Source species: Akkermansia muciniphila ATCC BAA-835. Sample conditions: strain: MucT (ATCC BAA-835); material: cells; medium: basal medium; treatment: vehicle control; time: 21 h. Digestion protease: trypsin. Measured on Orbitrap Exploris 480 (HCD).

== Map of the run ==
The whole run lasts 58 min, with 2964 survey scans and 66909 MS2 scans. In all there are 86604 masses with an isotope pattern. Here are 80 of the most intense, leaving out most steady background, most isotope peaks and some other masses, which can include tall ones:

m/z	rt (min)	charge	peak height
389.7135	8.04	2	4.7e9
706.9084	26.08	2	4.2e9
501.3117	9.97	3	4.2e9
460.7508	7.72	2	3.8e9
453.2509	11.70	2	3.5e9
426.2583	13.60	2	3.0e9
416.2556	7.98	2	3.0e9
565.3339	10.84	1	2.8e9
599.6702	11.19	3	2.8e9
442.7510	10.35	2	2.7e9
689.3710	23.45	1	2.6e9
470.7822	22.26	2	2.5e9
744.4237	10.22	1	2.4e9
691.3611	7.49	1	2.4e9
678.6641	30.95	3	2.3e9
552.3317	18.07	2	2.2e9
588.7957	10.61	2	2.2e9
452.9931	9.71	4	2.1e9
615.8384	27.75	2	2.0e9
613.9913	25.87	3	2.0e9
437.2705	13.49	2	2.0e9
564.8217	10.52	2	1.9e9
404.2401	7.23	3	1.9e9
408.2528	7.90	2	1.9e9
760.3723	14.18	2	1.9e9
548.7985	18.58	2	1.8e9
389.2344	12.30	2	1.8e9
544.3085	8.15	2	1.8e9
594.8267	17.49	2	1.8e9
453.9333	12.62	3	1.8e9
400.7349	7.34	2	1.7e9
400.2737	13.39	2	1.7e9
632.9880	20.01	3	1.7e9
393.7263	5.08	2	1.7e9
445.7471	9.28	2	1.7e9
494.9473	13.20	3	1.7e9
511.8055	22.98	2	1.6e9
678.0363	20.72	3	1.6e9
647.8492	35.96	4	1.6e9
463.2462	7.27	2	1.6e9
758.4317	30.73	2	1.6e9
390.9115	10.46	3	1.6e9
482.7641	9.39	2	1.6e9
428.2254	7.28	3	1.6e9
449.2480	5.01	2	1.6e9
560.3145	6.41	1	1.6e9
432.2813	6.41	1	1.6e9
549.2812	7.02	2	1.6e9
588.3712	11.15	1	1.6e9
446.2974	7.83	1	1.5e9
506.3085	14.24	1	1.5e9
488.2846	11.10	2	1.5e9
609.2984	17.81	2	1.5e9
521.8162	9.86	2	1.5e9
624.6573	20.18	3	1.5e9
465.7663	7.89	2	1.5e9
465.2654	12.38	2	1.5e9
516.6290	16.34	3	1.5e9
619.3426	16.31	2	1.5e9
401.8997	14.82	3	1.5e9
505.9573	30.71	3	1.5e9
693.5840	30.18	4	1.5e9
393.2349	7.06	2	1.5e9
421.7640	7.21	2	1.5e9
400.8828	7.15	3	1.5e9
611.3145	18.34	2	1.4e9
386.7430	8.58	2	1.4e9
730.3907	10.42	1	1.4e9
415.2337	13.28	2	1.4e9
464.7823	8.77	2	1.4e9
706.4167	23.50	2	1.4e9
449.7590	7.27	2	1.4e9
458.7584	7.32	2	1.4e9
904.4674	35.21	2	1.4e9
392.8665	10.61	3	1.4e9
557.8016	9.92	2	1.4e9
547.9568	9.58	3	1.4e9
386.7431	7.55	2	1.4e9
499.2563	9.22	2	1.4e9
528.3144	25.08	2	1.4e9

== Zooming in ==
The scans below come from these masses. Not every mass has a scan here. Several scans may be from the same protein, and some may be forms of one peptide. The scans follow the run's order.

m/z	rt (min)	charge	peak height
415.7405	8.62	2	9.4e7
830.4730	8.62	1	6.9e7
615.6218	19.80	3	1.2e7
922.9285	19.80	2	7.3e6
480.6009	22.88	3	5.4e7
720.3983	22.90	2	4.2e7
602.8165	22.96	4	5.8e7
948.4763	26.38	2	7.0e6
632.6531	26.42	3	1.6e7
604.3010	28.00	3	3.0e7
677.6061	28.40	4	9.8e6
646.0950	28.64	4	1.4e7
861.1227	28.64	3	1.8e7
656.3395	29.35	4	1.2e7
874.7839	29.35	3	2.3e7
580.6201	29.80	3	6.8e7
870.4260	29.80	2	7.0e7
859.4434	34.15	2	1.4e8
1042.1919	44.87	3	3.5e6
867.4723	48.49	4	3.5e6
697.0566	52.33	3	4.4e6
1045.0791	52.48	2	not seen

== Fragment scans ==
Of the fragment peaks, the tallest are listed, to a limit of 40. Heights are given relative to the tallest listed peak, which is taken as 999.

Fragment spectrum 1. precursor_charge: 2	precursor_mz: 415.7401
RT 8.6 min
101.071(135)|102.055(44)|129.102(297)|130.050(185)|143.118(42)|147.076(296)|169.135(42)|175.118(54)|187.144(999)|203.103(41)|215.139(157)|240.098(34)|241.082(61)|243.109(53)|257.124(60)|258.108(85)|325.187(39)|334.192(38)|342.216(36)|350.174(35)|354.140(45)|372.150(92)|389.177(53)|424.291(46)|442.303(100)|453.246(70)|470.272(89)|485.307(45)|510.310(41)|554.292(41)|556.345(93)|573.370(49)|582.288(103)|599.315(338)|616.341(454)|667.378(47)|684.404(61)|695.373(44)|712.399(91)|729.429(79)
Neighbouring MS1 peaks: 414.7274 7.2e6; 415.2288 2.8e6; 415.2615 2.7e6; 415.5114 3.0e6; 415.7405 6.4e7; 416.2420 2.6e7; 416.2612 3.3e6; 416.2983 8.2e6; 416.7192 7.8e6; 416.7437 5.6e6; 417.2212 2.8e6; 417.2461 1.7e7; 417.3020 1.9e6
Proposed sequence: TLKVNQQ
Estimated probability: 99%
Fragment ions: 147.08 y1 | 389.18 y3 | 616.34 y5 | 729.43 y6 | 215.14 b2 | 442.30 b4 | 556.35 b5 | 684.40 b6 | 130.05 y1-NH3 | 257.12 y2-H2O | 258.11 y2-NH3 | 372.15 y3-NH3 | 599.32 y5-NH3 | 712.40 y6-NH3 | 424.29 b4-H2O | 667.38 b6-NH3 | 334.19 b6-NH3^2 | 187.14 a2 | 243.11 internal-NQ | 342.22 internal-KVN | 470.27 internal-KVNQ | 101.07 immonium Q

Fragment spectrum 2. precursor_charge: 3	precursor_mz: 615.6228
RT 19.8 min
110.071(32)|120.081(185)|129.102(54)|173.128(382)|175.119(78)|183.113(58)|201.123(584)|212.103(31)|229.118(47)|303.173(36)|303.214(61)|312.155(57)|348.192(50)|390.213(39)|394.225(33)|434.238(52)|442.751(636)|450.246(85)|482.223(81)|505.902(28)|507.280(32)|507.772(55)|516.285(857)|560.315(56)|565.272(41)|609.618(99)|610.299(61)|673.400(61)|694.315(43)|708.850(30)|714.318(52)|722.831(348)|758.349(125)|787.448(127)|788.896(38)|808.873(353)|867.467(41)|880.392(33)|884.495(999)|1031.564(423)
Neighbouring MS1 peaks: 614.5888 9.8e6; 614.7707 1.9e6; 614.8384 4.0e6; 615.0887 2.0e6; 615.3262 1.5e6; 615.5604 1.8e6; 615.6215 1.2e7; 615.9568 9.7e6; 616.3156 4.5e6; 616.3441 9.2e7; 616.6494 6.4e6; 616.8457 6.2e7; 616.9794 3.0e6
Proposed sequence: EVTAPC[+71.0371]RHWEDGAFR
Estimated probability: 70%
Close rivals: another sequence or form (30%)
Fragment ions: 175.12 y1 | 450.25 y4 | 565.27 y5 | 694.32 y6 | 880.39 y7 | 722.83 y11^2 | 758.35 y12^2 | 505.90 y12^3 | 808.87 y13^2 | 229.12 b2 | 714.32 y11-NH3^2 | 312.16 b3-H2O | 201.12 a2 | 609.62 precursor-H2O^3 | 110.07 immonium H | 120.08 immonium F

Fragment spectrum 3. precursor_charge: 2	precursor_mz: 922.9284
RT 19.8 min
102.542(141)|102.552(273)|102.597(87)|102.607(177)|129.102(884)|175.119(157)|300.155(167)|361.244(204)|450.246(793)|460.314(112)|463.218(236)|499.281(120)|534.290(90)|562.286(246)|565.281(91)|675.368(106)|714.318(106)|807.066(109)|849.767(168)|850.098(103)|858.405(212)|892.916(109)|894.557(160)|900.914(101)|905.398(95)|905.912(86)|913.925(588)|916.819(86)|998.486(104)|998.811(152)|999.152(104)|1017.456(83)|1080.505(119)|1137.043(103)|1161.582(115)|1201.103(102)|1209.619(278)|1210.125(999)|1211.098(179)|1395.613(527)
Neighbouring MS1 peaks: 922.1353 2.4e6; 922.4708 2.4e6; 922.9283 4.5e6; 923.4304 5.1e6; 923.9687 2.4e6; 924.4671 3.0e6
Proposed sequence: unassigned

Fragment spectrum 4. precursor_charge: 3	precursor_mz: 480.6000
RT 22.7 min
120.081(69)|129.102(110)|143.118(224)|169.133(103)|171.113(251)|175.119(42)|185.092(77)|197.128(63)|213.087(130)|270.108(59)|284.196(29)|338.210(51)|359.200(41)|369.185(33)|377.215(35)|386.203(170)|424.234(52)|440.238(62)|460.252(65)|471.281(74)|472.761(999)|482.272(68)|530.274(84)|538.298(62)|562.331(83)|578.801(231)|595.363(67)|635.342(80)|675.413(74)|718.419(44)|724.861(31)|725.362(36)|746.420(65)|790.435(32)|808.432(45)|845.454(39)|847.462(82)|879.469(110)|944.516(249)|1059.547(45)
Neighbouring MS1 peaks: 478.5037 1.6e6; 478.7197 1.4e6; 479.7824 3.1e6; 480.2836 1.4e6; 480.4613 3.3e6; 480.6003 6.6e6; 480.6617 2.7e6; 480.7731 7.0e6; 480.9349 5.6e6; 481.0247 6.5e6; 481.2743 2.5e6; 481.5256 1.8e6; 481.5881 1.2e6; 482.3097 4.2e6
Proposed sequence: AVLPDPGDLGKTTR
Estimated probability: 99%
Fragment ions: 175.12 y1 | 377.22 y3 | 562.33 y5 | 675.41 y6 | 338.21 y6^2 | 790.44 y7 | 847.46 y8 | 424.23 y8^2 | 944.52 y9 | 472.76 y9^2 | 1059.55 y10 | 530.27 y10^2 | 578.80 y11^2 | 386.20 y11^3 | 635.34 y12^2 | 171.11 b2 | 284.20 b3 | 359.20 y3-H2O | 143.12 a2 | 185.09 internal-PD-CO | 213.09 internal-PD | 270.11 internal-DPG

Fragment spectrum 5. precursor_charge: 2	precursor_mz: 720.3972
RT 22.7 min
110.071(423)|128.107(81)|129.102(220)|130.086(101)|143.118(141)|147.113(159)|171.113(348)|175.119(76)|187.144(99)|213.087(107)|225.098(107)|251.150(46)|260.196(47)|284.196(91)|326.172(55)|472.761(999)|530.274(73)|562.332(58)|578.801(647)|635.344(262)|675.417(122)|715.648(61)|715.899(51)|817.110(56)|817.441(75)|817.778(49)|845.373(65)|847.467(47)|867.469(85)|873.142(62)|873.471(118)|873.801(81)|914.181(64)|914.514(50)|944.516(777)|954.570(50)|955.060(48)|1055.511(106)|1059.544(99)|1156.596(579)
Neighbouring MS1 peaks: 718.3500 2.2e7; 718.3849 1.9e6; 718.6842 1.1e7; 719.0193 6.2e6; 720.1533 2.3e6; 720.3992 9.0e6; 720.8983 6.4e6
Same neutral mass as scan 4, at another charge and at about the same time. Recurring here: scan 4's y6, y8, y9, y9^2, y10, y10^2, y11^2 and y12^2.
Proposed sequence: AVLPDPGDLGKTTR
Estimated probability: 99%
Fragment ions: 175.12 y1 | 562.33 y5 | 675.42 y6 | 847.47 y8 | 944.52 y9 | 472.76 y9^2 | 1059.54 y10 | 530.27 y10^2 | 1156.60 y11 | 578.80 y11^2 | 635.34 y12^2 | 171.11 b2 | 284.20 b3 | 143.12 a2 | 213.09 internal-PD | 326.17 internal-LPD

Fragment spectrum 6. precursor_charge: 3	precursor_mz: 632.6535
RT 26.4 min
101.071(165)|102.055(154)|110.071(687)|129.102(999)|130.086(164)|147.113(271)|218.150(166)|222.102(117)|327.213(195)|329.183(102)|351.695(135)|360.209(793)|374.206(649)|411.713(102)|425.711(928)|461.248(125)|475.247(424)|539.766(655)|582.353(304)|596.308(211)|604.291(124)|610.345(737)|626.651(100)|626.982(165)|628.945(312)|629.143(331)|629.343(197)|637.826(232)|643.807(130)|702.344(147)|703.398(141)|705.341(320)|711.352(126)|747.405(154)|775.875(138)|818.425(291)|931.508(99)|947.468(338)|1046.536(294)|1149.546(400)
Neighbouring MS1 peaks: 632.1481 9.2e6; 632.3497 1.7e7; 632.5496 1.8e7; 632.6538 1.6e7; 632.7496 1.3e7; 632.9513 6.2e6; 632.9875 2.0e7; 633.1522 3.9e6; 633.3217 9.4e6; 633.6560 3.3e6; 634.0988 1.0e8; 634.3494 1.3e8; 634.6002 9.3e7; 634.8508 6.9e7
Proposed sequence: RGLPWHCVELTEEQAK
Estimated probability: 99%
Fragment ions: 147.11 y1 | 218.15 y2 | 475.25 y4 | 604.29 y5 | 705.34 y6 | 818.43 y7 | 947.47 y8 | 1046.54 y9 | 1149.55 y10 | 643.81 y11^2 | 327.21 b3 | 610.35 b5 | 747.41 b6 | 374.21 b6^2 | 425.71 b7^2 | 539.77 b9^2 | 596.31 b10^2 | 711.35 b12^2 | 775.88 b13^2 | 129.10 y1-H2O | 130.09 y1-NH3 | 329.18 y3-NH3 | 637.83 b11-H2O^2 | 702.34 b12-H2O^2 | 582.35 a5 | 626.65 precursor-H2O^3 | 626.98 precursor-NH3^3 | 101.07 immonium Q | 102.06 immonium E | 110.07 immonium H

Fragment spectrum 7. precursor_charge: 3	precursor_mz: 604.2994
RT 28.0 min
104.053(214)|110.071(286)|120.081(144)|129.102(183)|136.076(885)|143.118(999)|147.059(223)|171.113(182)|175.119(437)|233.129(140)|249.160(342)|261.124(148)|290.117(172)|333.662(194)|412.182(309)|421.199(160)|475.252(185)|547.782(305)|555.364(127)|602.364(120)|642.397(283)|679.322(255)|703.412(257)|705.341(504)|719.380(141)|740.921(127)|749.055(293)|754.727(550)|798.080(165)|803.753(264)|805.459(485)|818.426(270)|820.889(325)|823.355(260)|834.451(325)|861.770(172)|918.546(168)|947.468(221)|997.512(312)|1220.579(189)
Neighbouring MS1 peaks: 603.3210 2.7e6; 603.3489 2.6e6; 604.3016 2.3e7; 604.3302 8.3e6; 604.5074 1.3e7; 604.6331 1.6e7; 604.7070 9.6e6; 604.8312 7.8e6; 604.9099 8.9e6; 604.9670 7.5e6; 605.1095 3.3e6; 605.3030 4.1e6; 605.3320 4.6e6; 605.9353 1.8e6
Against scan 6, this peptide measures about 85.06 Da lighter. The peaks in common include that scan's y4, y6, y7 and y8.
Proposed sequence: GLPWHC[+71.0371]VELTEEQAK
Estimated probability: 75%
Close rivals: another sequence or form (25%)
Fragment ions: 475.25 y4 | 705.34 y6 | 818.43 y7 | 947.47 y8 | 1220.58 y10 | 679.32 y11^2 | 820.89 y13^2 | 171.11 b2 | 129.10 y1-H2O | 143.12 a2 | 421.20 internal-PWH | 823.36 internal-PWHC[+71.0371]VE | 110.07 immonium H

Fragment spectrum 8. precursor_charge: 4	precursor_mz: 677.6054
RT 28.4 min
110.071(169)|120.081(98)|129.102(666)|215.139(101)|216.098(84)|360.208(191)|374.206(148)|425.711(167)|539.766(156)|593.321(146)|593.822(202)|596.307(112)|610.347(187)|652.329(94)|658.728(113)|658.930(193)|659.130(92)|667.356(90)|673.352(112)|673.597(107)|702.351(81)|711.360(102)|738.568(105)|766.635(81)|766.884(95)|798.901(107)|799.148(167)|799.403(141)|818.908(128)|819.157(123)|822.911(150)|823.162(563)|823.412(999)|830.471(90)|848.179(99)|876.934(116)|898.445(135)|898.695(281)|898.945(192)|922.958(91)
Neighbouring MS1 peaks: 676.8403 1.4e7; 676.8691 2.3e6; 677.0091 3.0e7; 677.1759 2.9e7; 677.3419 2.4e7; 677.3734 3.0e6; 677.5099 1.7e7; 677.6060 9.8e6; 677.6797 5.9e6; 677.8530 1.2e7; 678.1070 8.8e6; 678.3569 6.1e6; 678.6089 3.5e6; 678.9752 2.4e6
Relative to scan 6, the neutral mass is about 811.45 Da heavier. Shared peaks include that scan's b5, b6^2, b7^2, b9^2, b10^2 and b12^2.
Proposed sequence: RGLPWHCVELTEEQAKTLKVNQQ
Estimated probability: 90%
Fragment ions: 830.47 y7 | 610.35 b5 | 374.21 b6^2 | 425.71 b7^2 | 539.77 b9^2 | 596.31 b10^2 | 711.36 b12^2 | 593.32 b5-NH3 | 702.35 b12-H2O^2 | 673.35 precursor-NH3^4 | 110.07 immonium H | 673.60 precursor-NH3^4 iso1

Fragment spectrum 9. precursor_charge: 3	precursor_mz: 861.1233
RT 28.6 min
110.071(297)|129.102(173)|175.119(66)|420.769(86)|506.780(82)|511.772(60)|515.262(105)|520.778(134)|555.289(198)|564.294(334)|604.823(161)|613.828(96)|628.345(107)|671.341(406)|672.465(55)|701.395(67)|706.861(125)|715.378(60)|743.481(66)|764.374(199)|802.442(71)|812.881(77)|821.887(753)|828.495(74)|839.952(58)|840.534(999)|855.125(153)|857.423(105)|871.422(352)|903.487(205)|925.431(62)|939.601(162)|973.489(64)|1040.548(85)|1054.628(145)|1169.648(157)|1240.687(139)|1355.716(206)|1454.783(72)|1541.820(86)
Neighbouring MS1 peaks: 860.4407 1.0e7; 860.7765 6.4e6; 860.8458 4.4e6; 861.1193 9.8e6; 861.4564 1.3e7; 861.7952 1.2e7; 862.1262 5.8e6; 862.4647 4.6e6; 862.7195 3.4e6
Proposed sequence: SRTGVSITTHSVDADDVPATVALIR
Estimated probability: 99%
Fragment ions: 175.12 y1 | 743.48 y7 | 840.53 y8 | 420.77 y8^2 | 939.60 y9 | 1054.63 y10 | 1169.65 y11 | 1240.69 y12 | 1355.72 y13 | 1454.78 y14 | 1541.82 y15 | 701.40 b7 | 802.44 b8 | 903.49 b9 | 1040.55 b10 | 520.78 b10^2 | 564.29 b11^2 | 613.83 b12^2 | 671.34 b13^2 | 706.86 b14^2 | 764.37 b15^2 | 821.89 b16^2 | 871.42 b17^2 | 511.77 b10-H2O^2 | 555.29 b11-H2O^2 | 604.82 b12-H2O^2 | 812.88 b16-H2O^2 | 855.13 precursor-H2O^3 | 110.07 immonium H

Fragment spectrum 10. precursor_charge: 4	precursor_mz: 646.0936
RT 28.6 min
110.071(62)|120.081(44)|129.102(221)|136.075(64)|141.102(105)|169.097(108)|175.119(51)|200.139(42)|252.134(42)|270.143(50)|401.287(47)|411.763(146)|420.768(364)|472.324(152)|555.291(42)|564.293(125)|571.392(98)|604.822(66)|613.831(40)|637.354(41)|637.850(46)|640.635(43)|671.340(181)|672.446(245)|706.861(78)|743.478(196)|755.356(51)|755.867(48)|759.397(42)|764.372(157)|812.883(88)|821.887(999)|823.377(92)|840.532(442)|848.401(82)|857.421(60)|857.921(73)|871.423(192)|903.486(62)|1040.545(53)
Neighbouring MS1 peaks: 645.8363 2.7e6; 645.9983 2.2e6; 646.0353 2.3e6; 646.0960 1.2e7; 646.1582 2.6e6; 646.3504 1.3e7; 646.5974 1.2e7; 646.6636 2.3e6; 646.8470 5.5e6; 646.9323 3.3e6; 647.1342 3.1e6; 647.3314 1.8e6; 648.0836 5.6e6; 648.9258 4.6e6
Same neutral mass as scan 9, in a different charge state and at about the same time. Shared peaks include scan 9's b14^2, b15^2, b16^2, b17^2, y1, y7, y8 and y8^2.
Proposed sequence: SRTGVSITTHSVDADDVPATVALIR
Estimated probability: 99%
Fragment ions: 175.12 y1 | 401.29 y3 | 472.32 y4 | 571.39 y5 | 672.45 y6 | 743.48 y7 | 840.53 y8 | 420.77 y8^2 | 903.49 b9 | 1040.55 b10 | 564.29 b11^2 | 613.83 b12^2 | 671.34 b13^2 | 706.86 b14^2 | 764.37 b15^2 | 821.89 b16^2 | 871.42 b17^2 | 411.76 y8-H2O^2 | 555.29 b11-H2O^2 | 604.82 b12-H2O^2 | 755.87 b15-NH3^2 | 812.88 b16-H2O^2 | 141.10 internal-PA-CO | 169.10 internal-PA | 252.13 internal-PAT-H2O | 270.14 internal-PAT | 110.07 immonium H

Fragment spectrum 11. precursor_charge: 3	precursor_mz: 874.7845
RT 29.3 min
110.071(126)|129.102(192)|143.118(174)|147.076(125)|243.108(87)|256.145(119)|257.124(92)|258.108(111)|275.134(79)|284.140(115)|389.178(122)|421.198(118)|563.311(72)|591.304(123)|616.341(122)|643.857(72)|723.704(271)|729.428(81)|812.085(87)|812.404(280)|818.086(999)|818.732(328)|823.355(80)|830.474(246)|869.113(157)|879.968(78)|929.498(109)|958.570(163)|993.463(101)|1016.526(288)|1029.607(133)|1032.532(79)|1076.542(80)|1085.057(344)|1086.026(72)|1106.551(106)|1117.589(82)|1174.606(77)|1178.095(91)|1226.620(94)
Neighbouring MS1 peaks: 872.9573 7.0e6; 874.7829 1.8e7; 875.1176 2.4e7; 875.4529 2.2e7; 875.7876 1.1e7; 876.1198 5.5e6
Relative to scan 1, this peptide measures about 1791.87 Da heavier. The peaks in common include scan 1's y1, y3, y5 and y6.
Proposed sequence: GLPWHC[+71.0371]VELTEEQAKTLKVNQQ
Estimated probability: 90%
Fragment ions: 147.08 y1 | 275.13 y2 | 389.18 y3 | 616.34 y5 | 729.43 y6 | 830.47 y7 | 958.57 y8 | 1029.61 y9 | 643.86 y11^2 | 879.97 y15^2 | 929.50 y16^2 | 1016.53 y17^2 | 1085.06 y18^2 | 1178.10 y19^2 | 1226.62 y20^2 | 818.09 y20^3 | 591.30 b5 | 993.46 b8 | 1106.55 b9 | 1117.59 b19^2 | 1174.61 b20^2 | 257.12 y2-H2O | 258.11 y2-NH3 | 1076.54 y18-NH3^2 | 143.12 a2 | 563.31 a5 | 869.11 precursor-NH3^3 | 243.11 internal-NQ | 256.15 internal-PW-CO | 284.14 internal-PW | 421.20 internal-PWH | 823.36 internal-PWHC[+71.0371]VE | 110.07 immonium H

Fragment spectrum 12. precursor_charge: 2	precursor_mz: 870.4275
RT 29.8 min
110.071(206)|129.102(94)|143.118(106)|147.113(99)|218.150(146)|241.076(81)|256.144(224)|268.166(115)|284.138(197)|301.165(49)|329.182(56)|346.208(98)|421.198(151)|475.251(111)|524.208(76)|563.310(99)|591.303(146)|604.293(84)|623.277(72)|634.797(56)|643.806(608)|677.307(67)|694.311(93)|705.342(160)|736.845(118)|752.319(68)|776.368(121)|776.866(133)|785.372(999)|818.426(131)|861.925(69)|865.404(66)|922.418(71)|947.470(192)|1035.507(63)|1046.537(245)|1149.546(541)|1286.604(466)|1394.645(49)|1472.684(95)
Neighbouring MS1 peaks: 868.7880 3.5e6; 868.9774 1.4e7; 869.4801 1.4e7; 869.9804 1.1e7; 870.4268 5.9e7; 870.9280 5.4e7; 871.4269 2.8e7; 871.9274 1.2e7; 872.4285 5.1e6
Against scan 6, the neutral mass is about 156.10 Da lighter. Shared peaks include that scan's y4, y5, y6, y7, y8, y9, y10 and y11^2. Shifted by that mass: scan 6's b6 to 591.30 (b5 here).
Proposed sequence: GLPWHCVELTEEQAK
Estimated probability: 99%
Fragment ions: 147.11 y1 | 218.15 y2 | 346.21 y3 | 475.25 y4 | 604.29 y5 | 705.34 y6 | 818.43 y7 | 947.47 y8 | 1046.54 y9 | 1149.55 y10 | 1286.60 y11 | 643.81 y11^2 | 1472.68 y12 | 736.85 y12^2 | 785.37 y13^2 | 268.17 b3 | 591.30 b5 | 694.31 b6 | 922.42 b8 | 1035.51 b9 | 1394.65 b12 | 129.10 y1-H2O | 329.18 y3-NH3 | 634.80 y11-H2O^2 | 776.37 y13-H2O^2 | 776.87 y13-NH3^2 | 143.12 a2 | 563.31 a5 | 241.08 internal-HC | 256.14 internal-PW-CO | 284.14 internal-PW | 421.20 internal-PWH | 524.21 internal-PWHC | 623.28 internal-PWHCV | 752.32 internal-PWHCVE | 110.07 immonium H

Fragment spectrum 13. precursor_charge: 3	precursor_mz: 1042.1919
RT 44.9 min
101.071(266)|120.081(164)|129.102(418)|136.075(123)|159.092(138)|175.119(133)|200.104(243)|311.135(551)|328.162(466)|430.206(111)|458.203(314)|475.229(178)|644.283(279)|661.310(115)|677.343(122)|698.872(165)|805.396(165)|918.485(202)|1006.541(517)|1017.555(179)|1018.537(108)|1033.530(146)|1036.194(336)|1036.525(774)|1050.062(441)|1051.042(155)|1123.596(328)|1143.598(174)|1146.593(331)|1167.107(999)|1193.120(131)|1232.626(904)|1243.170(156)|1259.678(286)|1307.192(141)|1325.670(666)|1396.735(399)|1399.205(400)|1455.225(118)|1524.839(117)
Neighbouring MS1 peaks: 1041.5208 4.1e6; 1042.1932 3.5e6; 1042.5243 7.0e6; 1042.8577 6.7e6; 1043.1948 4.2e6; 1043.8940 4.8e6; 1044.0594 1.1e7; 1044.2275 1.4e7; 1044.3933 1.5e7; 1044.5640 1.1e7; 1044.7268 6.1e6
Proposed sequence: QAQFWMSFSPNYLKHLEVLQNVGMTR
Estimated probability: 99%
Fragment ions: 175.12 y1 | 677.34 y6 | 805.40 y7 | 918.49 y8 | 1017.56 y9 | 1146.59 y10 | 1259.68 y11 | 1396.74 y12 | 698.87 y12^2 | 1524.84 y13 | 1006.54 y17^2 | 1050.06 y18^2 | 1123.60 y19^2 | 1167.11 y20^2 | 1232.63 y21^2 | 1325.67 y22^2 | 1399.21 y23^2 | 200.10 b2 | 328.16 b3 | 475.23 b4 | 661.31 b5 | 311.14 b3-NH3 | 458.20 b4-NH3 | 644.28 b5-NH3 | 101.07 a1 | 1036.19 precursor-H2O^3 | 1036.53 precursor-NH3^3 | 120.08 immonium F | 136.08 immonium Y | 159.09 immonium W

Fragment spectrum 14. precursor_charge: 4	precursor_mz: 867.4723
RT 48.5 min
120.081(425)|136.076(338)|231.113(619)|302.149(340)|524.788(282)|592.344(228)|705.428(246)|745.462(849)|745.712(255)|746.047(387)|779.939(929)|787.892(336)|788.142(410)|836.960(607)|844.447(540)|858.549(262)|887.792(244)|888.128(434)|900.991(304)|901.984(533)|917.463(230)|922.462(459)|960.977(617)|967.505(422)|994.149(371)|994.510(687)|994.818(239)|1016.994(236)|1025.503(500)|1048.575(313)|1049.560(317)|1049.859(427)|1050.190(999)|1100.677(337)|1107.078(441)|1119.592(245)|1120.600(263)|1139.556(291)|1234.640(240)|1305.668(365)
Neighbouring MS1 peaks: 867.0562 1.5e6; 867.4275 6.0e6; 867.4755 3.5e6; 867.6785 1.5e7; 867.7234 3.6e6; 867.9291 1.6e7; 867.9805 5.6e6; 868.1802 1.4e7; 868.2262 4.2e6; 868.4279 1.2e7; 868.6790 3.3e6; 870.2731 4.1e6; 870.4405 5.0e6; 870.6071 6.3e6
Proposed sequence: HLEVLQNVGMTRIDPVMYNGVEIIPLQFLK
Estimated probability: 60%
Close rivals: another sequence or form (40%)
Fragment ions: 745.46 y6 | 858.55 y7 | 1100.68 y9 | 592.34 b5 | 901.98 b16^2 | 967.51 b17^2 | 120.08 immonium F | 136.08 immonium Y
Probable co-eluting peptide: VILHELLDDAADLESFDTVHNYIAEDQIIR/4 at m/z 867.69, with 705.43 b6 | 1048.58 b9 | 1120.60 y9 | 1234.64 y10 | 1305.67 b12

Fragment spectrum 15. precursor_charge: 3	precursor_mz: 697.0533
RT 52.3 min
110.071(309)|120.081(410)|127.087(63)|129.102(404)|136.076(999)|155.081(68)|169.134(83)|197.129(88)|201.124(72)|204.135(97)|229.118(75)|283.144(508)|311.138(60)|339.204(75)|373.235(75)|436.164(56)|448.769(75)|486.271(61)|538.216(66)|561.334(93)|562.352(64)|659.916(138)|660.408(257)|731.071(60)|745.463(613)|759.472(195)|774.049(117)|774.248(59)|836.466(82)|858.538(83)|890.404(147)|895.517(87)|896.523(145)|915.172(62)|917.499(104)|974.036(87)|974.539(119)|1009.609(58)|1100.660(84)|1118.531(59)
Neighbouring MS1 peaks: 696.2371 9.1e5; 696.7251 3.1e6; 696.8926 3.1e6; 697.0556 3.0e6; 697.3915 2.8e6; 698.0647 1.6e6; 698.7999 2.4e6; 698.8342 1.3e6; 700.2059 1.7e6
Proposed sequence: IDPVMYNGVEIIPLQFLK
Estimated probability: 90%
Fragment ions: 204.14 y3^2 | 745.46 y6 | 373.24 y6^2 | 858.54 y7 | 1100.66 y9 | 229.12 b2 | 890.40 b8 | 1118.53 b10 | 129.10 y1-H2O | 201.12 a2 | 169.13 internal-PV-CO | 197.13 internal-PV | 339.20 internal-PLQ | 486.27 internal-PLQF | 120.08 immonium F | 136.08 immonium Y

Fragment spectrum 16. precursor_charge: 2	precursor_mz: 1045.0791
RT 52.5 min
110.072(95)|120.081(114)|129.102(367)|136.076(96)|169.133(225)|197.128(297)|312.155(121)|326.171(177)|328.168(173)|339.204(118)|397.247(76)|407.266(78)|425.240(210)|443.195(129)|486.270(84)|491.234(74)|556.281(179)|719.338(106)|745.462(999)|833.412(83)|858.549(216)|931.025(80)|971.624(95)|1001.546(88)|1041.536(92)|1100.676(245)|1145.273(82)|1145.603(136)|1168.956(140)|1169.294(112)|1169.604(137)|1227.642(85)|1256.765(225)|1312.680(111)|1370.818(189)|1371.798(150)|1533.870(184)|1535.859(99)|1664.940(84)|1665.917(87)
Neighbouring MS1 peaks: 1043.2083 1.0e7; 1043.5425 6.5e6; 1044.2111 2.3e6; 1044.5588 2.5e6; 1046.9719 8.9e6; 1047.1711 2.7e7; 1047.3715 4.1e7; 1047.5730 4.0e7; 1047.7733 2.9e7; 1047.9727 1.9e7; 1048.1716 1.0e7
The same neutral mass as scan 15, at another charge and at about the same time. The peaks in common include that scan's y6, y7 and y9.
Proposed sequence: IDPVMYNGVEIIPLQFLK
Estimated probability: 99%
Fragment ions: 407.27 y3 | 745.46 y6 | 858.55 y7 | 971.62 y8 | 1100.68 y9 | 1256.77 y11 | 1370.82 y12 | 1533.87 y13 | 931.03 y16^2 | 326.17 b3 | 425.24 b4 | 556.28 b5 | 719.34 b6 | 129.10 y1-H2O | 397.25 a4 | 169.13 internal-PV-CO | 197.13 internal-PV | 312.16 internal-DPV | 328.17 internal-PVM | 339.20 internal-PLQ | 443.20 internal-DPVM | 486.27 internal-PLQF | 491.23 internal-PVMY | 120.08 immonium F | 136.08 immonium Y

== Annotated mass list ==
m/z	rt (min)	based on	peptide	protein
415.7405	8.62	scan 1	TLKVNQQ	Saccharopine dehydrogenase (B2ULU8)
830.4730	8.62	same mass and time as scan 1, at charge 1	TLKVNQQ	Saccharopine dehydrogenase (B2ULU8)
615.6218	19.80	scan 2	EVTAPC[+71.0371]RHWEDGAFR (uncertain)	Saccharopine dehydrogenase (B2ULU8), if the peptide is right
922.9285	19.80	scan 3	not assigned	-
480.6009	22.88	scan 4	AVLPDPGDLGKTTR	Saccharopine dehydrogenase (B2ULU8)
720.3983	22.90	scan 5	AVLPDPGDLGKTTR	Saccharopine dehydrogenase (B2ULU8)
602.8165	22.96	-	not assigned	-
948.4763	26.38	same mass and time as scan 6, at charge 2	RGLPWHCVELTEEQAK	Saccharopine dehydrogenase (B2ULU8)
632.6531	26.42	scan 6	RGLPWHCVELTEEQAK	Saccharopine dehydrogenase (B2ULU8)
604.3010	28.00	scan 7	GLPWHC[+71.0371]VELTEEQAK (uncertain)	Saccharopine dehydrogenase (B2ULU8), if the peptide is right
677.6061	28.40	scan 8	RGLPWHCVELTEEQAKTLKVNQQ	Saccharopine dehydrogenase (B2ULU8)
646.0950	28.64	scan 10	SRTGVSITTHSVDADDVPATVALIR	Saccharopine dehydrogenase (B2ULU8)
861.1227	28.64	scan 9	SRTGVSITTHSVDADDVPATVALIR	Saccharopine dehydrogenase (B2ULU8)
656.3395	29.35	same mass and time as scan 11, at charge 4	GLPWHC[+71.0371]VELTEEQAKTLKVNQQ	Saccharopine dehydrogenase (B2ULU8)
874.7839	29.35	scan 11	GLPWHC[+71.0371]VELTEEQAKTLKVNQQ	Saccharopine dehydrogenase (B2ULU8)
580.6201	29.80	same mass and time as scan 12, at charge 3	GLPWHCVELTEEQAK	Saccharopine dehydrogenase (B2ULU8)
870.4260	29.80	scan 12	GLPWHCVELTEEQAK	Saccharopine dehydrogenase (B2ULU8)
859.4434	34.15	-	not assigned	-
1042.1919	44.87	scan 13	QAQFWMSFSPNYLKHLEVLQNVGMTR	Saccharopine dehydrogenase (B2ULU8)
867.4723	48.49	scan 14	HLEVLQNVGMTRIDPVMYNGVEIIPLQFLK (uncertain)	Saccharopine dehydrogenase (B2ULU8), if the peptide is right
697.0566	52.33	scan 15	IDPVMYNGVEIIPLQFLK	Saccharopine dehydrogenase (B2ULU8)
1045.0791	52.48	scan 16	IDPVMYNGVEIIPLQFLK	Saccharopine dehydrogenase (B2ULU8)

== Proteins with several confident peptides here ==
- Scans 1, 4, 5, 6, 8, 9, 10, 11, 12, 13, 15 and 16: 9 peptides of Saccharopine dehydrogenase (Amuc_0148, B2ULU8). These scans cover residues 49-73, 247-304 and 387-409 of its 409 residues. Scans 2, 7 and 14 may belong here too.